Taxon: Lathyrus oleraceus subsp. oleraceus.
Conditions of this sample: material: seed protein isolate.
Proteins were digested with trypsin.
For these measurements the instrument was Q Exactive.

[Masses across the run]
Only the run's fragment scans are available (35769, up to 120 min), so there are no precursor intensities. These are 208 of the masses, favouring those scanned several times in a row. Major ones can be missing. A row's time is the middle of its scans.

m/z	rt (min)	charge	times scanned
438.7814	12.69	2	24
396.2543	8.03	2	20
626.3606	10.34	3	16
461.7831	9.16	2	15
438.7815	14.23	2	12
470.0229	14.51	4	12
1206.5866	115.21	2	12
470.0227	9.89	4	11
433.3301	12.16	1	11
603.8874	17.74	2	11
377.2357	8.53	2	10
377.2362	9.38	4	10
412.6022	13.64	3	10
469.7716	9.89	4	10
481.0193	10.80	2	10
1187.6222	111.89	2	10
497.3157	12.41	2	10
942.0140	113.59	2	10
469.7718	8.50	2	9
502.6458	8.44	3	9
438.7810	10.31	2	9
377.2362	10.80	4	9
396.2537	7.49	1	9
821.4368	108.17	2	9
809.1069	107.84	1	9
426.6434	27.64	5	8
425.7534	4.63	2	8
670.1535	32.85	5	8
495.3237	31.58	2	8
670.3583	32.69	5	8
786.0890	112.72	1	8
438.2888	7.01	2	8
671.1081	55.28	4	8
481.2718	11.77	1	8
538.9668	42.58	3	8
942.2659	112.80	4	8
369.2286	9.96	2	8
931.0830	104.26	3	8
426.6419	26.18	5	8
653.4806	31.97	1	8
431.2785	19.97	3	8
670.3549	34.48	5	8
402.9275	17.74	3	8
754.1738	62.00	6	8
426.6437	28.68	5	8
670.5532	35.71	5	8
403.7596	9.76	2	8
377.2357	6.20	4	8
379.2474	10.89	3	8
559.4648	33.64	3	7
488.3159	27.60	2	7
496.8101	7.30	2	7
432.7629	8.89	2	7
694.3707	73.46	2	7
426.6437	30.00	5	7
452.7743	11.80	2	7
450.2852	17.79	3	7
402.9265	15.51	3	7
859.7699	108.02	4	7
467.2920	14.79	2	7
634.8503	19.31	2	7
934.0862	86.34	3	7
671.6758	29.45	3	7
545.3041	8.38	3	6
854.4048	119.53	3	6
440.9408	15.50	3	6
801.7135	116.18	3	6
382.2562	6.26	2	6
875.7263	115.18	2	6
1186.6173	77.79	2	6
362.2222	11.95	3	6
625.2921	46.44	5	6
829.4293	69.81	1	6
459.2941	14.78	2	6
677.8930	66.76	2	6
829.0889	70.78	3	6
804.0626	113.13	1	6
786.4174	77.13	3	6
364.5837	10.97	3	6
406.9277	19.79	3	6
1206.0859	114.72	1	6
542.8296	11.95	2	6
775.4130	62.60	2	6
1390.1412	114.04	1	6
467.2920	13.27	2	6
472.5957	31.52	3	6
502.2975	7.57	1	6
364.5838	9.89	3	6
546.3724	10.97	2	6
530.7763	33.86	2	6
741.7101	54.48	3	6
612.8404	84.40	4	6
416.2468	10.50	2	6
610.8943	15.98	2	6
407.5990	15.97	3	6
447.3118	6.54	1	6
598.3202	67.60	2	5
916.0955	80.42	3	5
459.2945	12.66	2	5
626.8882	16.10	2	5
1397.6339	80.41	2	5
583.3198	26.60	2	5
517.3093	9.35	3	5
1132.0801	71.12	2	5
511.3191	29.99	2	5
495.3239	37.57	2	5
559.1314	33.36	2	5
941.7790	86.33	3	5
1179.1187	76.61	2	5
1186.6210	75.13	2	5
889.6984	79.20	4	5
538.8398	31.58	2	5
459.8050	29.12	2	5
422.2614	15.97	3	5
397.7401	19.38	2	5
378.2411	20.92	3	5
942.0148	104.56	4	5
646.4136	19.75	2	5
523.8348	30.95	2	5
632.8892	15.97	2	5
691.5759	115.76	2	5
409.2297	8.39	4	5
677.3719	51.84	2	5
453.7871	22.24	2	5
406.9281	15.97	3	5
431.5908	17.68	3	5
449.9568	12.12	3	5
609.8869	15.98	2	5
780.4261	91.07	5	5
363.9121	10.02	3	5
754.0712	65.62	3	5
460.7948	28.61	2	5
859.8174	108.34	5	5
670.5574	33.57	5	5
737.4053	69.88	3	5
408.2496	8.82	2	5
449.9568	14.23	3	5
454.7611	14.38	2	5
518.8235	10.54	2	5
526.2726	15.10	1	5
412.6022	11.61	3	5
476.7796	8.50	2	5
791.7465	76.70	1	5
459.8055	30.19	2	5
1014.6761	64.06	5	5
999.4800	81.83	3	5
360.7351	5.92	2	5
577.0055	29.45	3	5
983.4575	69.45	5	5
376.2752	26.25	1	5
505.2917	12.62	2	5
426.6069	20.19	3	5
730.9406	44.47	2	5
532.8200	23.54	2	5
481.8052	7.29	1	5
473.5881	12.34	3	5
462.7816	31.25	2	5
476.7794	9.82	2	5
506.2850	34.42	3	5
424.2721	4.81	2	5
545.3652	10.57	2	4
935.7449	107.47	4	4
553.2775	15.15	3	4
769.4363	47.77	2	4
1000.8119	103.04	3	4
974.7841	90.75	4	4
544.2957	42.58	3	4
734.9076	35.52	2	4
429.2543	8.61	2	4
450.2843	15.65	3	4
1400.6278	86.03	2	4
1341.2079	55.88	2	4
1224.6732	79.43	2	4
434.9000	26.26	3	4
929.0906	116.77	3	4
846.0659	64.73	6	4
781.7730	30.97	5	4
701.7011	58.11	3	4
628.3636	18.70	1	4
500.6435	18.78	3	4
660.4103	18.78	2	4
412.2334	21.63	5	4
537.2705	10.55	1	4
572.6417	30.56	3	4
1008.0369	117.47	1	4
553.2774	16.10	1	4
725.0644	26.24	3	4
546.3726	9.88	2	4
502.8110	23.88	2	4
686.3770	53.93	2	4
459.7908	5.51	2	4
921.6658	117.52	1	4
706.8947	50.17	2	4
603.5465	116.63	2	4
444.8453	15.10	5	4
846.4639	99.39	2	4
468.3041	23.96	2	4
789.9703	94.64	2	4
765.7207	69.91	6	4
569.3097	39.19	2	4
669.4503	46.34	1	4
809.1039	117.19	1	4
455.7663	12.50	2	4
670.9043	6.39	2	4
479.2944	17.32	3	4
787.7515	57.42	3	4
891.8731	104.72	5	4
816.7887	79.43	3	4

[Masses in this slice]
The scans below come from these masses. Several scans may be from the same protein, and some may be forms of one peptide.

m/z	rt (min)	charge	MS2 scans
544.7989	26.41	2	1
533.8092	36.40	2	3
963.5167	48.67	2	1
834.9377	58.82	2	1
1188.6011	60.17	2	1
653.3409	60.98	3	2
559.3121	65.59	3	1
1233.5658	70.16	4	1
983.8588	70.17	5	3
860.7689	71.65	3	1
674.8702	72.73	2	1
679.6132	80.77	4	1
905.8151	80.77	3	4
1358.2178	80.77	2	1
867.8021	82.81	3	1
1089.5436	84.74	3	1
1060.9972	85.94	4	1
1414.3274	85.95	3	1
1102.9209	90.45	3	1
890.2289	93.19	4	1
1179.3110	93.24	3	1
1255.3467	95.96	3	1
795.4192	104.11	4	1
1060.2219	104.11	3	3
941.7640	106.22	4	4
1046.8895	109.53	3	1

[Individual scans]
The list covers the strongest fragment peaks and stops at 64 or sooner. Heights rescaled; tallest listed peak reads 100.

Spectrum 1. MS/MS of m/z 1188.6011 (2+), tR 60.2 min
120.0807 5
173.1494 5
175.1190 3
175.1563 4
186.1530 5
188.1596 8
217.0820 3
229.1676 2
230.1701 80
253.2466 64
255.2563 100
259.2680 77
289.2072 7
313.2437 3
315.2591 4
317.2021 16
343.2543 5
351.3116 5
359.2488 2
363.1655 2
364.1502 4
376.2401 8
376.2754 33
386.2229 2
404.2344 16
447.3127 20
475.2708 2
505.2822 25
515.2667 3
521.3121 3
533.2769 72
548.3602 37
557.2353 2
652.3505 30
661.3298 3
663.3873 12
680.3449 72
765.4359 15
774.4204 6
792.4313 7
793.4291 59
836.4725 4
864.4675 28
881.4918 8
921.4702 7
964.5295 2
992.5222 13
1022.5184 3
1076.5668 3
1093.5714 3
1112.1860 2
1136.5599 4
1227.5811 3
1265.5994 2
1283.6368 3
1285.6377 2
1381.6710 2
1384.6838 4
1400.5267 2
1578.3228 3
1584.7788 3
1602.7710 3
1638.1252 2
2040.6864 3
Possible peptides:
  [TMT6plex]-SSEFLAQTFNTEEDTAK[TMT6plex] (prob. 0.99)
Peaks accounted for:
ion	m/z
cleaved tag	230.1701
b4	680.3449
b3	533.2769
b5	793.4291
y3	548.3602
y1	376.2754
a4	652.3505
b6	864.4675
a3	505.2822
y2	447.3127
b1	317.2021
b2	404.2344
a5	765.4359
b7	992.5222
y4	663.3873
a2	376.2401
a1	289.2072
y6	921.4702
y5	792.4313
y5-H2O	774.4204
imm. F	120.0807
y10	1384.6838
a6	836.4725
int(SEF)	364.1502
y8	1136.5599
b3-H2O	515.2667
b8	1093.5714
y9	1283.6368
y7	1022.5184
int(SE)	217.0820
b12	1584.7788
int(TFN)	363.1655
a7	964.5295
y1-NH3	359.2488
b2-H2O	386.2229

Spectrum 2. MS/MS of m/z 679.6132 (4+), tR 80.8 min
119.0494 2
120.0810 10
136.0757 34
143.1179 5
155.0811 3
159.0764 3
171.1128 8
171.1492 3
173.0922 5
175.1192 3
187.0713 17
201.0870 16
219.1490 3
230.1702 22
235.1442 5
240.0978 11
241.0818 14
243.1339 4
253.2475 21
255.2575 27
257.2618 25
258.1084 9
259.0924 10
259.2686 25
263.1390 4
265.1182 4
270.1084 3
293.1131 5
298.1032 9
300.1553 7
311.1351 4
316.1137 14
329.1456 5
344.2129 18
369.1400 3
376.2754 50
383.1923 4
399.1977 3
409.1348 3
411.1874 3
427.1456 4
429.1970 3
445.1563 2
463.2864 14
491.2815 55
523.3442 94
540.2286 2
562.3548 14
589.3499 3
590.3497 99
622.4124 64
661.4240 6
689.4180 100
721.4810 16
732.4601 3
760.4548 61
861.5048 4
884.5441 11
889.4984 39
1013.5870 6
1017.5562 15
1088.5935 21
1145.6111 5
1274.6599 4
Possible peptides:
  [TMT6plex]-NFVVAEQAGEEEGLEYVVFK[TMT6plex] (prob. 0.99)
Peaks accounted for:
ion	m/z
b4	689.4180
b3	590.3497
y2	523.3442
y3	622.4124
b5	760.4548
b2	491.2815
y1	376.2754
b6	889.4984
imm. Y	136.0757
cleaved tag	230.1702
b8	1088.5935
b1	344.2129
int(GE)	187.0713
y4	721.4810
int(AE)	201.0870
b7	1017.5562
a3	562.3548
a2	463.2864
int(GEE)	316.1137
int(EE-H2O)	241.0818
y5	884.5441
int(EQ-H2O)	240.0978
imm. F	120.0810
int(EE)	259.0924
int(EQ)	258.1084
int(GEE-H2O)	298.1032
int(VA)	171.1128
int(VAE)	300.1553
a4	661.4240
y6	1013.5870
int(VA-CO)	143.1179
int(YV-CO)	235.1442
b9	1145.6111
int(AE-CO)	173.0922
int(AEQ)	329.1456
int(EY)	293.1131
int(LE)	243.1339
int(EY-CO)	265.1182
b10	1274.6599
int(YV)	263.1390
int(AEQ-H2O)	311.1351
a6	861.5048
int(EEGL)	429.1970
a5	732.4601
int(GE-CO)	159.0764
int(GEEE)	445.1563

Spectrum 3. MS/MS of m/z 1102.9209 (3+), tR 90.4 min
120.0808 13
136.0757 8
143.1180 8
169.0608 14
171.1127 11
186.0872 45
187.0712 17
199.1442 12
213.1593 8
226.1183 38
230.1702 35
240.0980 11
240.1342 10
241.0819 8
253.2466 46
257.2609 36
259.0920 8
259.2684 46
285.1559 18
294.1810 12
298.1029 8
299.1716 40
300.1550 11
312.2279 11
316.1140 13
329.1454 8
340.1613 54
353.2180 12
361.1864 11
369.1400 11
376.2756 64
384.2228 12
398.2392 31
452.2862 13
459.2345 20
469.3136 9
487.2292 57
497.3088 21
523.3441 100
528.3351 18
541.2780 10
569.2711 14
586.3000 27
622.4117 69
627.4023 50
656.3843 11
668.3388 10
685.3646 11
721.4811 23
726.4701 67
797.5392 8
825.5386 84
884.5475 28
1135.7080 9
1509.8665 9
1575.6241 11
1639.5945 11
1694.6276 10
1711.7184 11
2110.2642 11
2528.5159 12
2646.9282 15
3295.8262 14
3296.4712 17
Relative to scan 2, this peptide measures about 591.32 Da heavier. Shared peaks include that scan's y1, y2, y3, y4 and y5.
Possible peptides:
  GQLVVVPQNFVVAEQAGEEEGLEYVVFK[TMT6plex] (prob. 0.90)
Peaks accounted for:
ion	m/z
y2	523.3441
y3	622.4117
y1	376.2756
int(PQNF)	487.2292
int(PQN)	340.1613
b2	186.0872
b3	299.1716
cleaved tag	230.1702
b4	398.2392
y5	884.5475
int(PQNFV)	586.3000
y4	721.4811
b5	497.3088
b2-NH3	169.0608
int(GEE)	316.1140
imm. F	120.0808
int(VAE)	300.1550
int(PQNFVV)	685.3646
int(NFV)	361.1864
int(LVV)	312.2279
a5	469.3136
imm. Y	136.0757
int(GEE-H2O)	298.1029
int(AEQ)	329.1454

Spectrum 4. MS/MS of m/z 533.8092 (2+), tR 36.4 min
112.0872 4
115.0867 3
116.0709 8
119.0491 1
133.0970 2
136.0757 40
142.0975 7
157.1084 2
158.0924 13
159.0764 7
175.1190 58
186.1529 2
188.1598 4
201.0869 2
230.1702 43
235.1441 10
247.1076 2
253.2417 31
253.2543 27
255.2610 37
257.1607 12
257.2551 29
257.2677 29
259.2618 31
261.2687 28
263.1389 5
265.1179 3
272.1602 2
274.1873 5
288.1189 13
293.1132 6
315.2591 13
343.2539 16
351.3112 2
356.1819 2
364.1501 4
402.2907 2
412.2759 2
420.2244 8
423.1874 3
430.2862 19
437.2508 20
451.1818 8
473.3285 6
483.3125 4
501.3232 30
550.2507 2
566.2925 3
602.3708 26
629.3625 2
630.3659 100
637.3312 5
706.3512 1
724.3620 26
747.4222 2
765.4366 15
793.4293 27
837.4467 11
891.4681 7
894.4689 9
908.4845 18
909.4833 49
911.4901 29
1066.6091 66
Possible peptides:
  [TMT6plex]-LSAEYVR (prob. 0.99)
Peaks accounted for:
ion	m/z
b4	630.3659
precursor	1066.6091
y1	175.1190
cleaved tag	230.1702
imm. Y	136.0757
b3	501.3232
b5	793.4293
a4	602.3708
y6	724.3620
y3	437.2508
b2	430.2862
b1	343.2539
a5	765.4366
y1-NH3	158.0924
a1	315.2591
int(SAE)	288.1189
y2-NH3	257.1607
int(YV-CO)	235.1441
y3-NH3	420.2244
int(SAEY)	451.1818
int(SA)	159.0764
a3	473.3285
int(EY)	293.1132
y2	274.1873
y5	637.3312
int(YV)	263.1389
imm. R-NH3	112.0872
int(AEY)	364.1501
b3-H2O	483.3125
int(EY-CO)	265.1179
y4	566.2925
int(AE)	201.0869
a2	402.2907
b2-H2O	412.2759
y1-H2O	157.1084
y6-H2O	706.3512

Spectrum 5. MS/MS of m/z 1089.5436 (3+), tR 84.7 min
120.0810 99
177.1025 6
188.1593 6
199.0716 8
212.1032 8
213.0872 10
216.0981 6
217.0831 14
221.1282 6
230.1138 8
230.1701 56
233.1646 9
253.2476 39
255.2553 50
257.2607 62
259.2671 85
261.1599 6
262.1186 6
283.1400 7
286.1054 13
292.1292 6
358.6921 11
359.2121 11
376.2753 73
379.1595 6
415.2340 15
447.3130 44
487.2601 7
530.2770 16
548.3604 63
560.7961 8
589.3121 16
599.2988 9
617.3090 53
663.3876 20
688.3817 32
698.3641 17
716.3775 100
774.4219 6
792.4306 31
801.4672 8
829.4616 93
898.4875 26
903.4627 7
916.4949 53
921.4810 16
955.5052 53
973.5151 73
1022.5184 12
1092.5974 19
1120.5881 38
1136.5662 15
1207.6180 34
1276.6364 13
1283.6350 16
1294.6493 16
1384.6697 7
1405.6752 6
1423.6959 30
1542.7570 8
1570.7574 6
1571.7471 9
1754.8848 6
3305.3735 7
Compared with scan 1, this peptide measures about 890.42 Da heavier. Shared peaks include scan 1's y3, y4, y5, y6, y7, y8, y9 and y10. Shifted by that mass: that scan's b1 to 1207.6180 (b10 here), b2 to 1294.6493 (b11 here), b3 to 1423.6959 (b12 here), b4 to 1570.7574 (b13 here), b6 to 1754.8848 (b15 here).
Possible peptides:
  [TMT6plex]-EGNSVLSGFSSEFLAQTFNTEEDTAK[TMT6plex] (prob. 0.99)
Peaks accounted for:
ion	m/z
b5	716.3775
imm. F	120.0810
b6	829.4616
b8	973.5151
y1	376.2753
y3	548.3604
cleaved tag	230.1701
b7	916.4949
b8-H2O	955.5052
b4	617.3090
y2	447.3130
b9	1120.5881
b10	1207.6180
a5	688.3817
y5	792.4306
b12	1423.6959
b7-H2O	898.4875
y4	663.3876
b5-H2O	698.3641
y9	1283.6350
b11	1294.6493
y6	921.4810
a4	589.3121
b3	530.2770
y8	1136.5662
int(SE)	217.0831
b11-H2O	1276.6364
y7	1022.5184
b1	359.2121
b4-H2O	599.2988
int(FL-CO)	233.1646
int(QT)	230.1138
int(SE-H2O)	199.0716
a13	1542.7570
a6	801.4672
int(QT-H2O)	212.1032
y6-H2O	903.4627
y10	1384.6697
b13	1570.7574
y5-H2O	774.4219
int(SGFS)	379.1595
int(SGF)	292.1292
int(NT)	216.0981
int(FN)	262.1186
int(FL)	261.1599
b15	1754.8848
b12-H2O	1405.6752

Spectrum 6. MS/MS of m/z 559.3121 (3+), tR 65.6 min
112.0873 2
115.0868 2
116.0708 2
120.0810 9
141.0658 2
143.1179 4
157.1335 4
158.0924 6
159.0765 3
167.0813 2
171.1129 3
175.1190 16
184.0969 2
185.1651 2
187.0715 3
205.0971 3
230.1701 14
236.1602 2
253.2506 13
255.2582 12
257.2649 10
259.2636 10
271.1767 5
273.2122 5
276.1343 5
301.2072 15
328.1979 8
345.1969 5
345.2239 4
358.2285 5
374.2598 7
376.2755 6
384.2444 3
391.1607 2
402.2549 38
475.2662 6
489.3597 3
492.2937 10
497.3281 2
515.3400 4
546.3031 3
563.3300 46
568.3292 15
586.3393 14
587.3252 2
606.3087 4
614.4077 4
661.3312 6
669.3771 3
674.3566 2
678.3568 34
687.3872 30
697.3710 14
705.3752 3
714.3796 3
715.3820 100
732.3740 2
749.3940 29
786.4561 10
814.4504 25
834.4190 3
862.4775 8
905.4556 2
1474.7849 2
Possible peptides:
  [TMT6plex]-ATPSEVLAN[Deamidated]AFGLR (prob. 0.99)
Peaks accounted for:
ion	m/z
b5	715.3820
y5	563.3300
b2	402.2549
y6	678.3568
a5	687.3872
y7	749.3940
b6	814.4504
y1	175.1190
b4-H2O	568.3292
b1	301.2072
cleaved tag	230.1701
b5-H2O	697.3710
b4	586.3393
y4	492.2937
a6	786.4561
imm. F	120.0810
y8	862.4775
y3-NH3	328.1979
a2	374.2598
y1-NH3	158.0924
y6-NH3	661.3312
y4-NH3	475.2662
int(AFG)	276.1343
a1	273.2122
y2-NH3	271.1767
y3	345.2239
int(GL-CO)	143.1179
int(GL)	171.1129
int(AN[Deamidated])	187.0715
int(AN[Deamidated]-CO)	159.0765
int(FG)	205.0971
b2-H2O	384.2444
y5-NH3	546.3031
imm. R-NH3	112.0873
y7-NH3	732.3740
int(N[Deamidated]AFG)	391.1607

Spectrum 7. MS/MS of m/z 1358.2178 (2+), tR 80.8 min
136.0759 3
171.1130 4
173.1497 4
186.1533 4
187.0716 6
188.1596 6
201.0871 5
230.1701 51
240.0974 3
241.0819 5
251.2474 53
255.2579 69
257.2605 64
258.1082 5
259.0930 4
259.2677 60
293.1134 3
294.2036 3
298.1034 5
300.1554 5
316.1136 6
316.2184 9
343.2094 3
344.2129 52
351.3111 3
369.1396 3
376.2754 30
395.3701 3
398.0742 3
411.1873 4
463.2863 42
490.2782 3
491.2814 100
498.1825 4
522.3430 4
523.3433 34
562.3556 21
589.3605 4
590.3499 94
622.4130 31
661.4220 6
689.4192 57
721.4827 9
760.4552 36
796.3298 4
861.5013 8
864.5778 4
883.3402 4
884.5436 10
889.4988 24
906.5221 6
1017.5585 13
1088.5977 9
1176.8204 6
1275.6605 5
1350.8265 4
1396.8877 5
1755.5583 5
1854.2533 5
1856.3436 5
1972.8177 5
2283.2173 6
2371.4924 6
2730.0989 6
Same neutral mass as scan 2, in a different charge state and at about the same time. Shared peaks include that scan's b6, b7, b8, y1, y2, y3, y4 and y5.
Possible peptides:
  [TMT6plex]-NFVVAEQAGEEEGLEYVVFK[TMT6plex] (prob. 0.99)
Peaks accounted for:
ion	m/z
b2	491.2814
b3	590.3499
b4	689.4192
b1	344.2129
cleaved tag	230.1701
a2	463.2863
b5	760.4552
y2	523.3433
y3	622.4130
y1	376.2754
b6	889.4988
a3	562.3556
b7	1017.5585
y5	884.5436
a1	316.2184
y4	721.4827
b8	1088.5977
a6	861.5013
int(GE)	187.0716
a4	661.4220
int(GEE)	316.1136
int(EQ)	258.1082
int(AE)	201.0871
int(GEE-H2O)	298.1034
int(EE-H2O)	241.0819
int(VAE)	300.1554
int(EE)	259.0930
int(VA)	171.1130
int(EQ-H2O)	240.0974
imm. Y	136.0759
int(EY)	293.1134

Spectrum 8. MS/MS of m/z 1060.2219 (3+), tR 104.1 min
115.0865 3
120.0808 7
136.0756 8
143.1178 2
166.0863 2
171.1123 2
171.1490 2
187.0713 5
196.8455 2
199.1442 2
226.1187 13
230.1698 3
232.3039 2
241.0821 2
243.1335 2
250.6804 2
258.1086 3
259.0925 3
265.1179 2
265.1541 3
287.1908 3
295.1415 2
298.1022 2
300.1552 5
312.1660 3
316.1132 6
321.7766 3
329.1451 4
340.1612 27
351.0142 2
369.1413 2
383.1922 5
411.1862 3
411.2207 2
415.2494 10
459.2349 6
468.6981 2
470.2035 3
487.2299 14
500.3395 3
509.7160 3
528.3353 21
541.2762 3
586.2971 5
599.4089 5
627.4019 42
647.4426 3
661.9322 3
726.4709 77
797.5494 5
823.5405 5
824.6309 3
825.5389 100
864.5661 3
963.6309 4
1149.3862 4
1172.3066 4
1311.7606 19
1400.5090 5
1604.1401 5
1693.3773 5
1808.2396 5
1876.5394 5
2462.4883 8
Possible peptides:
  [TMT6plex]-GQLVVVPQNFVVAEQAGEEEGLEYVVF (prob. 0.90)
Peaks accounted for:
ion	m/z
b6	825.5389
b5	726.4709
b4	627.4019
int(PQN)	340.1612
b3	528.3353
b10	1311.7606
int(PQNF)	487.2299
int(PQ)	226.1187
b2	415.2494
imm. Y	136.0756
imm. F	120.0808
int(GEE)	316.1132
int(GE)	187.0713
a4	599.4089
int(VAE)	300.1552
a6	797.5494
int(PQNFV)	586.2971
int(AEQ)	329.1451
int(EE)	259.0925
a3	500.3395
int(EQ)	258.1086
cleaved tag	230.1698
y2	265.1541
b1	287.1908
int(EE-H2O)	241.0821
int(VA)	171.1123
int(LE)	243.1335
y1	166.0863
int(VV-CO)	171.1490
int(VA-CO)	143.1178
int(GEE-H2O)	298.1022
int(VV)	199.1442

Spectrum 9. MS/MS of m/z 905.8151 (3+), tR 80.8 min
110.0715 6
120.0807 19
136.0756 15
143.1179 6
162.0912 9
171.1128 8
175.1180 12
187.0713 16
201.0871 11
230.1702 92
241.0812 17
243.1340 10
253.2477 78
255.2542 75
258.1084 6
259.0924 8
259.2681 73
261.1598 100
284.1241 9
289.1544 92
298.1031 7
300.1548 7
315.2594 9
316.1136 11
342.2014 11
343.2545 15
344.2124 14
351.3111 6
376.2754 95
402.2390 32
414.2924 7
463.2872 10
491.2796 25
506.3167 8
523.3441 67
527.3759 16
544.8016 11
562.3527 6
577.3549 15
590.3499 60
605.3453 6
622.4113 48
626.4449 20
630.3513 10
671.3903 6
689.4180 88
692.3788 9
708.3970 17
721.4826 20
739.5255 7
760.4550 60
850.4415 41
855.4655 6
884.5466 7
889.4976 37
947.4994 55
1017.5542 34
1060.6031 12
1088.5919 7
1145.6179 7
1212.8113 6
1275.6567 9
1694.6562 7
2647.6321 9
Same neutral mass as scan 2, at another charge and at about the same time. The peaks in common include that scan's b7, b8, b9, y1, y2, y3, y4 and y5.
Possible peptides:
  [TMT6plex]-NFVVAEQAGEEEGLEYVVFK[TMT6plex] (prob. 0.99)
Peaks accounted for:
ion	m/z
y1	376.2754
cleaved tag	230.1702
b4	689.4180
y2	523.3441
b3	590.3499
b5	760.4550
y3	622.4113
b6	889.4976
b7	1017.5542
b2	491.2796
y4	721.4826
imm. F	120.0807
imm. Y	136.0756
b1	344.2124
a8	1060.6031
int(GEE)	316.1136
a2	463.2872
y2-NH3	506.3167
y5	884.5466
b8	1088.5919
int(GEE-H2O)	298.1031
int(VAE)	300.1548
b9	1145.6179
a3	562.3527
int(AGE)	258.1084

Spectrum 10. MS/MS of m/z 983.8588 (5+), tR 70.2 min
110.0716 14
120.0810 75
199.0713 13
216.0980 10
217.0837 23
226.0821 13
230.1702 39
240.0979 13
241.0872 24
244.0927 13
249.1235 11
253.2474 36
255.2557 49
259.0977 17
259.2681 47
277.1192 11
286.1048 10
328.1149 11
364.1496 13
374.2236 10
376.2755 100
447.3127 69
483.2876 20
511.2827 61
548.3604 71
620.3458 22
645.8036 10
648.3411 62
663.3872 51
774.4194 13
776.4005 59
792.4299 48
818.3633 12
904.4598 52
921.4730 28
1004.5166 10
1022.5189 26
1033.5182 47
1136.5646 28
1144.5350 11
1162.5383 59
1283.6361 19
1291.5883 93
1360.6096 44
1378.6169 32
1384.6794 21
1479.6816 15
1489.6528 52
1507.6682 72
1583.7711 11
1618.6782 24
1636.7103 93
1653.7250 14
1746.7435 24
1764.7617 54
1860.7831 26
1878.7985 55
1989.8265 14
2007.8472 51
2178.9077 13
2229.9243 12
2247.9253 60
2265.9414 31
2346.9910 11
Compared with scan 5, the neutral mass is about 1648.65 Da heavier. Recurring here: scan 5's y3, y4, y5, y6, y7, y8, y9 and y10. Shifted by that mass: that scan's b1 to 2007.8472 (b15 here), b3 to 2178.9077 (b17 here), b4 to 2265.9414 (b18 here).
Possible peptides:
  [TMT6plex]-SGHHQQEEESEEQNEGNSVLSGFSSEFLAQTFNTEEDTAK[TMT6plex] (prob. 0.98)
Peaks accounted for:
ion	m/z
y1	376.2755
b9	1291.5883
b12	1636.7103
imm. F	120.0810
b11	1507.6682
y3	548.3604
y2	447.3127
b4	648.3411
b3	511.2827
b18-H2O	2247.9253
b8	1162.5383
b5	776.4005
b14	1878.7985
b13	1764.7617
b11-H2O	1489.6528
b6	904.4598
y4	663.3872
b15	2007.8472
y5	792.4299
b10-H2O	1360.6096
cleaved tag	230.1702
b10	1378.6169
b18	2265.9414
y8	1136.5646
y6	921.4730
y7	1022.5189
b14-H2O	1860.7831
b12-H2O	1618.6782
b13-H2O	1746.7435
int(ES)	217.0837
a4	620.3458
y10	1384.6794
a3	483.2876
y9	1283.6361
b15-H2O	1989.8265
imm. H	110.0716
int(NE-H2O)	226.0821
int(NE)	244.0927
y5-H2O	774.4194
int(ES-H2O)	199.0713
b17	2178.9077
int(SEF)	364.1496
y12	1583.7711
int(EF)	277.1192
b8-H2O	1144.5350
b19-H2O	2346.9910
int(TF)	249.1235
int(NT)	216.0980
b2	374.2236
y7-H2O	1004.5166

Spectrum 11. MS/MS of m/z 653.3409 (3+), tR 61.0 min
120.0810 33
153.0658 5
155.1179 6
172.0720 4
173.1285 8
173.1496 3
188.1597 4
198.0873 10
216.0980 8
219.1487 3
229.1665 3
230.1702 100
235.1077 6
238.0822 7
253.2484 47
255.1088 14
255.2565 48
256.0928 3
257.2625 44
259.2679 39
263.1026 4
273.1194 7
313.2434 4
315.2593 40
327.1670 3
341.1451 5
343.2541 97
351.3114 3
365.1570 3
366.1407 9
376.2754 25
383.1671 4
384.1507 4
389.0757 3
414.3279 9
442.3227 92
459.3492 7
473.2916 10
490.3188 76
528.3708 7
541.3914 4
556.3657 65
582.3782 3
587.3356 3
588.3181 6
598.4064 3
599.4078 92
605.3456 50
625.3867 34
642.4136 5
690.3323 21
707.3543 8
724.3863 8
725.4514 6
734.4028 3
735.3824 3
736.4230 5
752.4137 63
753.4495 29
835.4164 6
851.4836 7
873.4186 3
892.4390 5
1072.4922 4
Possible peptides:
  [+229.1629]-IVNC[+47.9847]QGNTVFDNK[+229.1629] (prob. 0.40)
Peaks accounted for:
ion	m/z
cleaved tag	230.1702
b1	343.2541
b2	442.3227
y2	490.3188
b3	556.3657
y4	752.4137
y3	605.3456
a1	315.2593
imm. F	120.0810
y1	376.2754
b4-NH3	690.3323
int(GNT-H2O)	255.1088
y2-NH3	473.2916
int(NT-H2O)	198.0873
a2	414.3279
b4	707.3543
int(NT)	216.0980
y5	851.4836
int(GNT)	273.1194
a3	528.3708
y3-NH3	588.3181
b5	835.4164
int(FD-CO)	235.1077
b6	892.4390
int(FD)	263.1026
int(GN)	172.0720
y4-NH3	735.3824
y3-H2O	587.3356
y4-H2O	734.4028

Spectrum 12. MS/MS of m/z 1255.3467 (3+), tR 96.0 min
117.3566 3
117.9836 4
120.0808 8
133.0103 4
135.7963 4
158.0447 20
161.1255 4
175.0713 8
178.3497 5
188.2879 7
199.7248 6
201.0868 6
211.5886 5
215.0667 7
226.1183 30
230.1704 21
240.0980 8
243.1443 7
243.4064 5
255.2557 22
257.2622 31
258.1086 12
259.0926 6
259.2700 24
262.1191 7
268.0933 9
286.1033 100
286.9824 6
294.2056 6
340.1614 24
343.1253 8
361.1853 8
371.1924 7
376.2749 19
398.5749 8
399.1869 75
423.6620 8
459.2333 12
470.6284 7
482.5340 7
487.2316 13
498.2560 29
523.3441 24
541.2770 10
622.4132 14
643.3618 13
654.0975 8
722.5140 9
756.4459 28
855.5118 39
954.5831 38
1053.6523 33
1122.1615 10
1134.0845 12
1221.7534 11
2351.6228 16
Possible peptides:
  [TMT6plex]-K[Succinyl]GQLVVVPQNFVVAEQAGEEEGLEYVVFK[TMT6plex] (prob. 0.40)
Peaks accounted for:
ion	m/z
b5	855.5118
b6	954.5831
b7	1053.6523
b4	756.4459
int(PQN)	340.1614
y2	523.3441
cleaved tag	230.1704
y1	376.2749
y3	622.4132
b3	643.3618
int(PQNF)	487.2316
int(AGE)	258.1086
int(NFV)	361.1853
imm. F	120.0808
int(AGE-H2O)	240.0980

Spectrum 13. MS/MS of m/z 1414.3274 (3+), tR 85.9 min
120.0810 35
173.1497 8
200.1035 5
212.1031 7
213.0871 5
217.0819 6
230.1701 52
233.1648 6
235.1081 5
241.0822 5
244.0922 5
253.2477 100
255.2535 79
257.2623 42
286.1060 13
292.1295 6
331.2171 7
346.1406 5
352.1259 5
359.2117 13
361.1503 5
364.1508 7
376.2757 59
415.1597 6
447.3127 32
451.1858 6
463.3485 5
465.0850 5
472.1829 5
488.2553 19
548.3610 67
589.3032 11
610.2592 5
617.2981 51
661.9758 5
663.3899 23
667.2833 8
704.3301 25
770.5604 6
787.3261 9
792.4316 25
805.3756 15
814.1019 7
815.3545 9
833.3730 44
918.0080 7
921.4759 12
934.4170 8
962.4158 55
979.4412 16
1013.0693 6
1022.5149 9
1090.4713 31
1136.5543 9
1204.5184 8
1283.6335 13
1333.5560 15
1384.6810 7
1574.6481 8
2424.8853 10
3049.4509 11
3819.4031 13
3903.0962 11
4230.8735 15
Compared with scan 10, this peptide measures about 674.30 Da lighter. Shared peaks include scan 10's y3, y4, y5, y6, y7, y8, y9 and y10. Moved by the same mass: scan 10's b9 to 617.2981 (b3 here), b10 to 704.3301 (b4 here), b11 to 833.3730 (b5 here), b12 to 962.4158 (b6 here), b13 to 1090.4713 (b7 here).
Possible peptides:
  [TMT6plex]-EEESEEQNEGNSVLSGFSSEFLAQTFNTEEDTAK[TMT6plex] (prob. 0.99)
Peaks accounted for:
ion	m/z
y3	548.3610
y1	376.2757
b6	962.4158
cleaved tag	230.1701
b3	617.2981
b5	833.3730
imm. F	120.0810
y2	447.3127
b7	1090.4713
y5	792.4316
b4	704.3301
y4	663.3899
b2	488.2553
a5	805.3756
b9	1333.5560
b1	359.2117
y9	1283.6335
y6	921.4759
a3	589.3032
y7	1022.5149
y8	1136.5543
b5-H2O	815.3545
a6	934.4170
b8	1204.5184
int(SEF)	364.1508
y10	1384.6810
a1	331.2171
int(ES)	217.0819
int(NEGN)	415.1597
int(FSSE)	451.1858
int(SGF)	292.1295
int(SEF-H2O)	346.1406
int(NE)	244.0922
int(AQ)	200.1035
int(FS)	235.1081

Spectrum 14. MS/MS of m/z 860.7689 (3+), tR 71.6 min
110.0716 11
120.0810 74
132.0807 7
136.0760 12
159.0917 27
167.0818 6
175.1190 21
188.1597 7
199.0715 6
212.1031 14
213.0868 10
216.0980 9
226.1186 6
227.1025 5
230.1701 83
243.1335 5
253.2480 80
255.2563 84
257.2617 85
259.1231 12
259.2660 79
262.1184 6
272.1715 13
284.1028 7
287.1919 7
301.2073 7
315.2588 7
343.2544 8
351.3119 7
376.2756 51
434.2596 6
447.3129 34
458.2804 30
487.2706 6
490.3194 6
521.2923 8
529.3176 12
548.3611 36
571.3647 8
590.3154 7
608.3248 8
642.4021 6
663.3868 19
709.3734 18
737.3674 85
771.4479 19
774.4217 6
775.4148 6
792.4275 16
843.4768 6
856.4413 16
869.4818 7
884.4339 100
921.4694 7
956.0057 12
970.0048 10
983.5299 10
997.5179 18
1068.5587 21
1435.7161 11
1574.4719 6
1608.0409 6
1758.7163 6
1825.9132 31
Against scan 1, the neutral mass is about 204.10 Da heavier. Recurring here: that scan's y1, y2, y3, y4, y5 and y6. Moved by the same mass: scan 1's b1 to 521.2923 (b3 here), b2 to 608.3248 (b4 here), b3 to 737.3674 (b5 here), b4 to 884.4339 (b6 here), b5 to 997.5179 (b7 here).
Possible peptides:
  [TMT6plex]-GFSSEFLAQTFNTEEDTAK[TMT6plex] (prob. 0.99)
Peaks accounted for:
ion	m/z
b6	884.4339
b5	737.3674
cleaved tag	230.1701
imm. F	120.0810
y1	376.2756
y3	548.3611
y2	447.3129
y14-H2O	1825.9132
b8	1068.5587
y4	663.3868
b7	997.5179
a5	709.3734
a6	856.4413
y5	792.4275
b4	608.3248
b3	521.2923
y6	921.4694
b1	287.1919
b4-H2O	590.3154
y5-H2O	774.4217
b2	434.2596

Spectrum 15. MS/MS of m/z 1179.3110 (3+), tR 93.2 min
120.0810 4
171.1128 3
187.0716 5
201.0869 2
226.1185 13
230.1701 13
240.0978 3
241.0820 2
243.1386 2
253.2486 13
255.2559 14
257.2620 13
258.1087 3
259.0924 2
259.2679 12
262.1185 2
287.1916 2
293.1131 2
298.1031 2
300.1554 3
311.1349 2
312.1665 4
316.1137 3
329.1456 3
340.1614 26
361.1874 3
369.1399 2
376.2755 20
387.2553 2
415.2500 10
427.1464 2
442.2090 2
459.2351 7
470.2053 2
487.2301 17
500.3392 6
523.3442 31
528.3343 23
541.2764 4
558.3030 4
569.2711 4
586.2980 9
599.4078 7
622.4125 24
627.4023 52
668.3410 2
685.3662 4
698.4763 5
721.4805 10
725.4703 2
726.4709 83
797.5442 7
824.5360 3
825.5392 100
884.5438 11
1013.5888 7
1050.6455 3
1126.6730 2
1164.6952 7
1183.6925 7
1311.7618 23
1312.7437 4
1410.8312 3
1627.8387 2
Against scan 3, this peptide measures about 229.17 Da heavier. Shared peaks include scan 3's y1, y2, y3, y4 and y5. Shifted by that mass: scan 3's b2 to 415.2500, b3 to 528.3343, b4 to 627.4023, b5 to 726.4709.
Possible peptides:
  [TMT6plex]-GQLVVVPQNFVVAEQAGEEEGLEYVVFK[TMT6plex] (prob. 0.99)
Peaks accounted for:
ion	m/z
b6	825.5392
b5	726.4709
b4	627.4023
y2	523.3442
int(PQN)	340.1614
y3	622.4125
b10	1311.7618
b3	528.3343
y1	376.2755
int(PQNF)	487.2301
int(PQ)	226.1185
cleaved tag	230.1701
y5	884.5438
b2	415.2500
y4	721.4805
int(PQNFV)	586.2980
y8	1183.6925
y6	1013.5888
b9	1164.6952
a4	599.4078
a6	797.5442
a3	500.3392
a5	698.4763
int(GE)	187.0716
int(PQNFVV)	685.3662
imm. F	120.0810
y9	1312.7437
int(EQ)	258.1087
int(AEQ)	329.1456
int(GEE)	316.1137
int(NFV)	361.1874
b8	1050.6455
int(VA)	171.1128
int(VAE)	300.1554
int(EQ-H2O)	240.0978
b11	1410.8312
int(EE-H2O)	241.0820
int(GEE-H2O)	298.1031
y12	1627.8387
int(AE)	201.0869
int(EE)	259.0924
a2	387.2553
int(AEQ-H2O)	311.1349
int(NF)	262.1185
int(EY)	293.1131
y7	1126.6730
b1	287.1916

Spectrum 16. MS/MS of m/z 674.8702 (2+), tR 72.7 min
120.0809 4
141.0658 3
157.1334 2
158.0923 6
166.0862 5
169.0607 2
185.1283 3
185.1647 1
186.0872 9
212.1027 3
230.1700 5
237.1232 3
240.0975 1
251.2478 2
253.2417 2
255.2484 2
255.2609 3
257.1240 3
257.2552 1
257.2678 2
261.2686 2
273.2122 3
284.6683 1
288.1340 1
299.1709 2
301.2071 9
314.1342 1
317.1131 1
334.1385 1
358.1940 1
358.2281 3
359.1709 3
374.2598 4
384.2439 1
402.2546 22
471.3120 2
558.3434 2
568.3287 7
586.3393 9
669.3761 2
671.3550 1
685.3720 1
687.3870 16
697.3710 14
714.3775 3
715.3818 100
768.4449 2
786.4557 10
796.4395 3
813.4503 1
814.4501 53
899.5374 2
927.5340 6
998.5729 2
Relative to scan 6, this peptide measures about 327.19 Da lighter. Recurring here: scan 6's b1, b2, b4, b5 and b6.
Possible peptides:
  [TMT6plex]-ATPSEVLANAF (prob. 0.99)
Peaks accounted for:
ion	m/z
b5	715.3818
b6	814.4501
b2	402.2546
a5	687.3870
b5-H2O	697.3710
a6	786.4557
int(AN)	186.0872
b4	586.3393
b1	301.2071
b4-H2O	568.3287
b7	927.5340
int(AN-CO)	158.0923
cleaved tag	230.1700
y1	166.0862
a2	374.2598
imm. F	120.0809
b6-H2O	796.4395
y2	237.1232
int(LA)	185.1283
a1	273.2122
int(ANA)	257.1240
a3	471.3120
b8	998.5729
a4	558.3434
int(LA-CO)	157.1334
int(LAN)	299.1709
a7	899.5374
int(PSE)	314.1342
y3-NH3	334.1385
b2-H2O	384.2439

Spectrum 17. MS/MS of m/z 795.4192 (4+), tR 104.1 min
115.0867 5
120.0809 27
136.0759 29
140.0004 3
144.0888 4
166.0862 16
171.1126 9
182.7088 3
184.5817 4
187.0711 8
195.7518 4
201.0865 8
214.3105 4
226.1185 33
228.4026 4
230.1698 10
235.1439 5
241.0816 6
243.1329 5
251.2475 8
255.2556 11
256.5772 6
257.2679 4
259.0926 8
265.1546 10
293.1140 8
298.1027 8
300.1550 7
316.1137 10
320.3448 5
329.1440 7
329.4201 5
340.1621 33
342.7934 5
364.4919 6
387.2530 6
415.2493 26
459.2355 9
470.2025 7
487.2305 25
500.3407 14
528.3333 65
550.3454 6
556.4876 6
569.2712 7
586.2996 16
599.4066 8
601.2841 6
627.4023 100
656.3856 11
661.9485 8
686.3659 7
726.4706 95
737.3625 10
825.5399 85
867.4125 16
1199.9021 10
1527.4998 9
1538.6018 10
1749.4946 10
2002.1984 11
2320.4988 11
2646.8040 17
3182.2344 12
Same neutral mass as scan 8, at another charge and at about the same time. The peaks in common include that scan's b2, b3, b4, b5, b6, y1 and y2.
Possible peptides:
  [TMT6plex]-GQLVVVPQNFVVAEQAGEEEGLEYVVF (prob. 0.90)
Peaks accounted for:
ion	m/z
b4	627.4023
b5	726.4706
b6	825.5399
b3	528.3333
int(PQ)	226.1185
int(PQN)	340.1621
imm. Y	136.0759
imm. F	120.0809
b2	415.2493
int(PQNF)	487.2305
y1	166.0862
int(PQNFV)	586.2996
a3	500.3407
y2	265.1546
cleaved tag	230.1698
int(GEE)	316.1137
int(VA)	171.1126
int(GE)	187.0711
a4	599.4066
int(EY)	293.1140
int(AE)	201.0865
int(GEE-H2O)	298.1027
int(EE)	259.0926
int(AEQ)	329.1440
int(VAE)	300.1550
int(EE-H2O)	241.0816
a2	387.2530
int(LE)	243.1329

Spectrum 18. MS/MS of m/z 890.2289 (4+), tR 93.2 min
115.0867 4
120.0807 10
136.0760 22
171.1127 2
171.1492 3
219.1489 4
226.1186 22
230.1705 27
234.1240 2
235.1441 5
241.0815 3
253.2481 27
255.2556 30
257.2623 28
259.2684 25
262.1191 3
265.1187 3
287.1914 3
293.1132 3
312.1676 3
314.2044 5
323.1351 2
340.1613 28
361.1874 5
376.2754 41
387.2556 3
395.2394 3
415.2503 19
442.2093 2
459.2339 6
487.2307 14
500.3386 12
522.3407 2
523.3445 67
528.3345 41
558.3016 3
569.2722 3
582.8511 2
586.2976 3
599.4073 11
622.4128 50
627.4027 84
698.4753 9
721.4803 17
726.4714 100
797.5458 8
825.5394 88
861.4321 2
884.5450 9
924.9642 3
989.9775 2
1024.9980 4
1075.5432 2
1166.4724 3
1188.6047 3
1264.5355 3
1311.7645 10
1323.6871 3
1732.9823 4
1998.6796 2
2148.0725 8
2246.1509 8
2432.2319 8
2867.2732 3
Against scan 15, the neutral mass is about 21.98 Da heavier. The peaks in common include that scan's b5, b6, b10, y1, y2, y3, y4 and y5.
Possible peptides:
  [TMT6plex]-GQLVVVPQNFVVAEQAGEEEGLEYVVFK[TMT6plex], carrying a sodium ion in place of a proton (+21.982 Da) at an undetermined site (prob. 0.90)
Peaks accounted for:
ion	m/z
b5	726.4714
b6	825.5394
b4	627.4027
y2	523.3445
y3	622.4128
b3	528.3345
y1	376.2754
int(PQN)	340.1613
cleaved tag	230.1705
int(PQ)	226.1186
imm. Y	136.0760
b2	415.2503
y4	721.4803
int(PQNF)	487.2307
a3	500.3386
a4	599.4073
imm. F	120.0807
b10	1311.7645
y5	884.5450
a5	698.4753
b21	2432.2319
a6	797.5458
b19	2246.1509
y17	2148.0725
int(NFV)	361.1874
y16++	1024.9980
int(EY-CO)	265.1187
int(PQNFV)	586.2976
b1	287.1914
int(NF)	262.1191
int(EY)	293.1132
y19-H2O++	1188.6047
y14++	924.9642
a2	387.2556
int(NF-CO)	234.1240
int(VA)	171.1127

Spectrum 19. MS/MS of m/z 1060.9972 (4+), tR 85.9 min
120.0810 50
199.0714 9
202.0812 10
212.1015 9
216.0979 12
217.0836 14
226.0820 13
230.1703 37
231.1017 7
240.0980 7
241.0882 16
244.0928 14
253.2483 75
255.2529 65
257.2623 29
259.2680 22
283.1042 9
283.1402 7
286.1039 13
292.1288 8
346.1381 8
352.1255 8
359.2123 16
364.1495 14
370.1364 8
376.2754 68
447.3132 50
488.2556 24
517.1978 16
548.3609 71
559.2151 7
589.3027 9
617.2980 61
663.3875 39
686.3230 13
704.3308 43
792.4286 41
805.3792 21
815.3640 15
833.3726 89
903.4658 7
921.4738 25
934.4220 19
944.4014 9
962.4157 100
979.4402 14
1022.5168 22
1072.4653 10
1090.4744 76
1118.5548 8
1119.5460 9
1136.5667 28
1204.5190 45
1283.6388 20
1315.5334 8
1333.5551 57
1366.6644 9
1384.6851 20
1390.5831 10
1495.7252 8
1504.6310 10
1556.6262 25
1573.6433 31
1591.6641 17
Same neutral mass as scan 13, in a different charge state and at about the same time. The peaks in common include that scan's y3, y4, y5, y6, y7, y8, y9 and y10.
Possible peptides:
  [TMT6plex]-EEESEEQNEGNSVLSGFSSEFLAQTFNTEEDTAK[TMT6plex] (prob. 0.99)
Peaks accounted for:
ion	m/z
b6	962.4157
b5	833.3726
b7	1090.4744
y3	548.3609
y1	376.2754
b3	617.2980
b9	1333.5551
imm. F	120.0810
y2	447.3132
b8	1204.5190
b4	704.3308
y5	792.4286
y4	663.3875
cleaved tag	230.1703
b12-H2O	1573.6433
y8	1136.5667
y6	921.4738
b2	488.2556
y7	1022.5168
a5	805.3792
y9	1283.6388
y10	1384.6851
a6	934.4220
b12	1591.6641
b1	359.2123
b5-H2O	815.3640
int(NE)	244.0928
int(ES)	217.0836
int(SEF)	364.1495
b4-H2O	686.3230
int(NE-H2O)	226.0820
int(NT)	216.0979
int(NS)	202.0812
b10	1390.5831
b11	1504.6310
b7-H2O	1072.4653
y10-H2O	1366.6644
a3	589.3027
int(ES-H2O)	199.0714
y8-NH3	1119.5460
b6-H2O	944.4014
y11-NH3	1495.7252
int(SGF)	292.1288
y8-H2O	1118.5548
int(SEF-H2O)	346.1381
y6-H2O	903.4658

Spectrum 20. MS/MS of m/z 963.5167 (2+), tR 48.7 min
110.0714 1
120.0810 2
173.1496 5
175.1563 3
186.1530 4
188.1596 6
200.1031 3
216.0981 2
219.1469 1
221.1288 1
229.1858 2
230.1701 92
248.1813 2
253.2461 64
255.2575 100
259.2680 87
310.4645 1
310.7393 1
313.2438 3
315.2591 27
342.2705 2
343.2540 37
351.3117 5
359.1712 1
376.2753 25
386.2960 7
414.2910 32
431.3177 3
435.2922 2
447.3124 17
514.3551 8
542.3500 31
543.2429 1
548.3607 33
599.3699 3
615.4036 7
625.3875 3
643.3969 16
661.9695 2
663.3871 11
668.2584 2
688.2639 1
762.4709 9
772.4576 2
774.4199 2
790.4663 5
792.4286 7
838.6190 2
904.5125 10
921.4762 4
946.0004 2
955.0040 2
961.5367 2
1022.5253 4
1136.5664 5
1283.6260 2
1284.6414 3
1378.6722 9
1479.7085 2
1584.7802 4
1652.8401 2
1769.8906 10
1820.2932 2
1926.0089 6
Compared with scan 1, the neutral mass is about 450.17 Da lighter. The peaks in common include that scan's y2, y3, y4, y5, y6, y7, y8 and y9. Shifted by that mass: scan 1's b5 to 343.2540 (b1 here), b6 to 414.2910 (b2 here), b7 to 542.3500 (b3 here), b8 to 643.3969 (b4 here).
Possible peptides:
  [TMT6plex]-LAQTFNTEEDTAK[TMT6plex] (prob. 0.99)
Peaks accounted for:
ion	m/z
cleaved tag	230.1701
b1	343.2540
y3	548.3607
b2	414.2910
b3	542.3500
a1	315.2591
y1	376.2753
y2	447.3124
b4	643.3969
y4	663.3871
b6	904.5125
b10	1378.6722
a5	762.4709
a3	514.3551
a4	615.4036
a2	386.2960
y5	792.4286
precursor	1926.0089
b5	790.4663
y8	1136.5664
y6	921.4762
y7	1022.5253
b4-H2O	625.3875
int(AQ)	200.1031
y9	1283.6260
b11	1479.7085
b5-H2O	772.4576
precursor-NH3++	955.0040
y5-H2O	774.4199
imm. F	120.0810
int(NT)	216.0981

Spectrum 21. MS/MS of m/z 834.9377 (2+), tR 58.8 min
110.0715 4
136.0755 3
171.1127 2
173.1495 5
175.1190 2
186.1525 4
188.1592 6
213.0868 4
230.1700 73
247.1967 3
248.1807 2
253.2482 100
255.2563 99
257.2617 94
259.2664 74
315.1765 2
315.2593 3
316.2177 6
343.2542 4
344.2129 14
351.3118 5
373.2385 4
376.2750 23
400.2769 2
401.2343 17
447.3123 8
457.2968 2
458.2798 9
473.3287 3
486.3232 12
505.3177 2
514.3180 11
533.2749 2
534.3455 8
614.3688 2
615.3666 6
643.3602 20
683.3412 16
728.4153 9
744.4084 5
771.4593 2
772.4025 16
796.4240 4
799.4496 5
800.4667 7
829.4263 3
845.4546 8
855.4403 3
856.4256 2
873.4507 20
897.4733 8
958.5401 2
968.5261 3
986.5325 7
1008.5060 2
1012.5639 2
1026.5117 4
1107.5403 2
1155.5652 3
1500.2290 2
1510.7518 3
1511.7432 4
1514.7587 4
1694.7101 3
Possible peptides:
  [+229.1629]-NGLEETIC[+45.9877]SAK[+229.1629] (prob. 0.90)
Peaks accounted for:
ion	m/z
cleaved tag	230.1700
y1	376.2750
b4	643.3602
b6	873.4507
b2	401.2343
b5	772.4025
y4	683.3412
b1	344.2129
a3	486.3232
b3	514.3180
y3	534.3455
y6	897.4733
a6	845.4546
y2	447.3123
b7	986.5325
a4	615.3666
a1	316.2177
a5	744.4084
a2	373.2385
y5	796.4240
y7	1026.5117
b6-H2O	855.4403
y8	1155.5652
b7-H2O	968.5261
a7	958.5401
b6-NH3	856.4256
y7-H2O	1008.5060

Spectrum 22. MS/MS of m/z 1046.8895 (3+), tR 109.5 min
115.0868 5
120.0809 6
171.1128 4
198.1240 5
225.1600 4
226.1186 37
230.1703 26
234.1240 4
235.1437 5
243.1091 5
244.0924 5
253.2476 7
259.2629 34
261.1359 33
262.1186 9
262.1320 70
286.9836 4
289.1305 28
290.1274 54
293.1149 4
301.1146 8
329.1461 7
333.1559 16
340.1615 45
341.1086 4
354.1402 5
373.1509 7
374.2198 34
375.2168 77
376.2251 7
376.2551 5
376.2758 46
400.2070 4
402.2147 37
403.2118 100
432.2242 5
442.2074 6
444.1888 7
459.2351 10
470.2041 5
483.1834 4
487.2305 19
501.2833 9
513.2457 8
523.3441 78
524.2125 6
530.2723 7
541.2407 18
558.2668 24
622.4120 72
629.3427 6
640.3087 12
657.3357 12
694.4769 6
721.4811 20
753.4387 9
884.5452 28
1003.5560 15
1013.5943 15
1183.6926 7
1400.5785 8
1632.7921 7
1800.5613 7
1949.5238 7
Against scan 3, this peptide measures about 168.09 Da lighter. Shared peaks include that scan's y1, y2, y3, y4 and y5.
Possible peptides:
  [TMT6plex]-VVPQNFVVAEQAGEEEGLEYVVFK[TMT6plex] (prob. 0.90)
Peaks accounted for:
ion	m/z
y2	523.3441
y3	622.4120
y1	376.2758
int(PQN)	340.1615
y5	884.5452
cleaved tag	230.1703
y4	721.4811
int(PQNF)	487.2305
b7	1013.5943
b9	1183.6926
int(AEQ)	329.1461
imm. F	120.0809

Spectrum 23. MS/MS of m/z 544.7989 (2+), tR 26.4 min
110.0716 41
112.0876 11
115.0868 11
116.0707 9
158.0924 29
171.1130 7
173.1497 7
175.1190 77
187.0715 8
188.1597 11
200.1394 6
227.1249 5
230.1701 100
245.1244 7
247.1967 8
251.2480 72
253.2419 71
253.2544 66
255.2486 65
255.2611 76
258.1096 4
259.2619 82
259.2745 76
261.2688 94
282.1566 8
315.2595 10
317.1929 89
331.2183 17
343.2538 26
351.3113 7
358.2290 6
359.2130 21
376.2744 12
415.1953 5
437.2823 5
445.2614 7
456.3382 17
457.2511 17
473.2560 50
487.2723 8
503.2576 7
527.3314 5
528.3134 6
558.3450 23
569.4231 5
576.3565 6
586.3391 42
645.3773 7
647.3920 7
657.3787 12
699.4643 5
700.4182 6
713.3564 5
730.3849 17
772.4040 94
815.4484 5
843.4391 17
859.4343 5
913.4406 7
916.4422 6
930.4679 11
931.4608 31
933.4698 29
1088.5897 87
Possible peptides:
  [TMT6plex]-ENIADAAR (prob. 0.99)
Peaks accounted for:
ion	m/z
cleaved tag	230.1701
b5	772.4040
y3	317.1929
precursor	1088.5897
y1	175.1190
b2	473.2560
b3	586.3391
y1-NH3	158.0924
a3	558.3450
b1	359.2130
y7	730.3849
a1	331.2183
b6	843.4391
b4	657.3787
imm. R-NH3	112.0876
y5	503.2576
a2	445.2614
y4-NH3	415.1953
a6	815.4484
y7-NH3	713.3564
int(ADA)	258.1096

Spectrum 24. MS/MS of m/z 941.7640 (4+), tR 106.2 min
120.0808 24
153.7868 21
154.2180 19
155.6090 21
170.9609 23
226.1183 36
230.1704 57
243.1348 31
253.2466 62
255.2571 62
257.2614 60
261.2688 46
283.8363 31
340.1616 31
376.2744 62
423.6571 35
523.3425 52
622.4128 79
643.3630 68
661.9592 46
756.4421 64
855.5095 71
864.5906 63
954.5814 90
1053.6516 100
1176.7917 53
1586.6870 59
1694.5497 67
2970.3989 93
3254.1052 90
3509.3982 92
Possible peptides:
  [TMT6plex]-K[Succinyl]GQLVVVPQNFVVAEQAGEEEGLEYVVFK[TMT6plex] (prob. 0.40)
Peaks accounted for:
ion	m/z
b7	1053.6516
b6	954.5814
y3	622.4128
b5	855.5095
b3	643.3630
b4	756.4421
y1	376.2744
cleaved tag	230.1704
y2	523.3425
int(PQN)	340.1616
imm. F	120.0808

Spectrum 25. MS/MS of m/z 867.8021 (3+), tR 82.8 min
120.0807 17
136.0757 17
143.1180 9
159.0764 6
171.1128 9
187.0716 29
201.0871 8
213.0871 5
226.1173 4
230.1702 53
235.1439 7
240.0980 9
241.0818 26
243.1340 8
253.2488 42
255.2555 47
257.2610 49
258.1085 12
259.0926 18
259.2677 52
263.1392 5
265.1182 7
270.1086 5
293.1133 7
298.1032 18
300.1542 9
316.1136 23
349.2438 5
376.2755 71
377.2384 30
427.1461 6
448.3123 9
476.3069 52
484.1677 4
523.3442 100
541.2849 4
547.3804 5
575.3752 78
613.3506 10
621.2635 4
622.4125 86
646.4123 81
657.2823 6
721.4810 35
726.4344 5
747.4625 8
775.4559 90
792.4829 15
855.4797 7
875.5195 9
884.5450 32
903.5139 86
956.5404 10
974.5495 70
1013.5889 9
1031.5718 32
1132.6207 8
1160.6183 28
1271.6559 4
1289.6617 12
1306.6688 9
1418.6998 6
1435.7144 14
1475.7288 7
Relative to scan 7, this peptide measures about 114.04 Da lighter. The peaks in common include that scan's y1, y2, y3, y4 and y5. Shifted by that mass: that scan's b2 to 377.2384 (b1 here), b3 to 476.3069 (b2 here), b4 to 575.3752 (b3 here), b5 to 646.4123 (b4 here), b6 to 775.4559 (b5 here).
Possible peptides:
  [TMT6plex]-FVVAEQAGEEEGLEYVVFK[TMT6plex] (prob. 0.99)
Peaks accounted for:
ion	m/z
y2	523.3442
b5	775.4559
y3	622.4125
b6	903.5139
b4	646.4123
b3	575.3752
y1	376.2755
b7	974.5495
cleaved tag	230.1702
b2	476.3069
y4	721.4810
b8	1031.5718
y5	884.5450
b1	377.2384
int(GE)	187.0716
b9	1160.6183
int(EE-H2O)	241.0818
int(GEE)	316.1136
int(GEE-H2O)	298.1032
int(EE)	259.0926
imm. Y	136.0757
imm. F	120.0807
int(EQ)	258.1085
b10	1289.6617
b7-H2O	956.5404
a6	875.5195
int(EQ-H2O)	240.0980
a2	448.3123
int(VAE)	300.1542
int(VA-CO)	143.1180
int(VA)	171.1128
y6	1013.5889
a5	747.4625
a9	1132.6207
int(AE)	201.0871
int(LE)	243.1340
int(EY)	293.1133
int(EY-CO)	265.1182
int(YV-CO)	235.1439
b12	1475.7288
b11	1418.6998
int(GE-CO)	159.0764
a1	349.2438
int(YV)	263.1392
a3	547.3804
b10-H2O	1271.6559

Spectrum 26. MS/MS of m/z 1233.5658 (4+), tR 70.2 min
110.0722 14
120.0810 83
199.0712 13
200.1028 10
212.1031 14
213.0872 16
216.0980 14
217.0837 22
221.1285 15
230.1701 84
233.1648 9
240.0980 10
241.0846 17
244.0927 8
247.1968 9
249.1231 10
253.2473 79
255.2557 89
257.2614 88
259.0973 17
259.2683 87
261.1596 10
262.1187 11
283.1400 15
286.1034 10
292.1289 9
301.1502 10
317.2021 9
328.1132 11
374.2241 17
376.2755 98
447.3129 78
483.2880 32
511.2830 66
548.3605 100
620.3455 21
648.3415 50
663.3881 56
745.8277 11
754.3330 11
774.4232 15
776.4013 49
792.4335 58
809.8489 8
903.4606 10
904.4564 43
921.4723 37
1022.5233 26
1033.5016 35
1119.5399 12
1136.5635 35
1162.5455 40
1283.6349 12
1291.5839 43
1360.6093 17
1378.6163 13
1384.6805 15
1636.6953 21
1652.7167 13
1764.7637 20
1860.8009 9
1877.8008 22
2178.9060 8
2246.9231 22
Possible peptides: no confident match

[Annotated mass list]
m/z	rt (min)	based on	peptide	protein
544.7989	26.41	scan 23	[TMT6plex]-ENIADAAR	LEGJ
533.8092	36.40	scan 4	[TMT6plex]-LSAEYVR	LEGJ (or a close relative)
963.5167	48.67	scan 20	[TMT6plex]-LAQTFNTEEDTAK[TMT6plex]	LEGJ (or a close relative)
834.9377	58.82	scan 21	[+229.1629]-NGLEETIC[+45.9877]SAK[+229.1629]	LEGJ (or a close relative)
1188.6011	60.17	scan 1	[TMT6plex]-SSEFLAQTFNTEEDTAK[TMT6plex]	LEGJ (or a close relative)
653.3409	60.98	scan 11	[+229.1629]-IVNC[+47.9847]QGNTVFDNK[+229.1629] (only a guess)	LEGJ, if the peptide is right
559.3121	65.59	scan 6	[TMT6plex]-ATPSEVLAN[Deamidated]AFGLR	LEGJ
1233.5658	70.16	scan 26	no label	-
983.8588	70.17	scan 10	[TMT6plex]-SGHHQQEEESEEQNEGNSVLSGFSSEFLAQTFNTEEDTAK[TMT6plex]	LEGJ
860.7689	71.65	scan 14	[TMT6plex]-GFSSEFLAQTFNTEEDTAK[TMT6plex]	LEGJ
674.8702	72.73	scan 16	[TMT6plex]-ATPSEVLANAF	LEGJ
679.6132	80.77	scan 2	[TMT6plex]-NFVVAEQAGEEEGLEYVVFK[TMT6plex]	LEGJ (or a close relative)
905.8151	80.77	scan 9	[TMT6plex]-NFVVAEQAGEEEGLEYVVFK[TMT6plex]	LEGJ (or a close relative)
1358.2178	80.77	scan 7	[TMT6plex]-NFVVAEQAGEEEGLEYVVFK[TMT6plex]	LEGJ (or a close relative)
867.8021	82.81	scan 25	[TMT6plex]-FVVAEQAGEEEGLEYVVFK[TMT6plex]	LEGJ (or a close relative)
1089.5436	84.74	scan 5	[TMT6plex]-EGNSVLSGFSSEFLAQTFNTEEDTAK[TMT6plex]	LEGJ
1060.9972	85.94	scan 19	[TMT6plex]-EEESEEQNEGNSVLSGFSSEFLAQTFNTEEDTAK[TMT6plex]	LEGJ
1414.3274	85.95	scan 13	[TMT6plex]-EEESEEQNEGNSVLSGFSSEFLAQTFNTEEDTAK[TMT6plex]	LEGJ
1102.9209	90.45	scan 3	GQLVVVPQNFVVAEQAGEEEGLEYVVFK[TMT6plex]	LEGJ (or a close relative)
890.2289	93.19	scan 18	[TMT6plex]-GQLVVVPQNFVVAEQAGEEEGLEYVVFK[TMT6plex], carrying a sodium ion in place of a proton (+21.982 Da) at an undetermined site	LEGJ (or a close relative)
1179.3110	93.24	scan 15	[TMT6plex]-GQLVVVPQNFVVAEQAGEEEGLEYVVFK[TMT6plex]	LEGJ (or a close relative)
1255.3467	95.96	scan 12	[TMT6plex]-K[Succinyl]GQLVVVPQNFVVAEQAGEEEGLEYVVFK[TMT6plex] (only a guess)	LEGJ (or a close relative), if the peptide is right
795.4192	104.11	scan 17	[TMT6plex]-GQLVVVPQNFVVAEQAGEEEGLEYVVF	LEGJ (or a close relative)
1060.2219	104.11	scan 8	[TMT6plex]-GQLVVVPQNFVVAEQAGEEEGLEYVVF	LEGJ (or a close relative)
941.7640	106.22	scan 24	[TMT6plex]-K[Succinyl]GQLVVVPQNFVVAEQAGEEEGLEYVVFK[TMT6plex] (only a guess)	LEGJ (or a close relative), if the peptide is right
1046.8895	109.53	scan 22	[TMT6plex]-VVPQNFVVAEQAGEEEGLEYVVFK[TMT6plex]	LEGJ (or a close relative)

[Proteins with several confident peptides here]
- Scans 1, 2, 3, 4, 5, 6, 7, 8, 9, 10, 13, 14, 15, 16, 17, 18, 19, 20, 21, 22, 23 and 25: 16 peptides of Legumin J (LEGJ, P05692). These scans cover residues 218-257, 322-332, 335-342, 369-375, 421-448 and 464-477 of its 503 residues. 9 of the peptides could also come from a close relative. Scans 11, 12 and 24 may belong here too.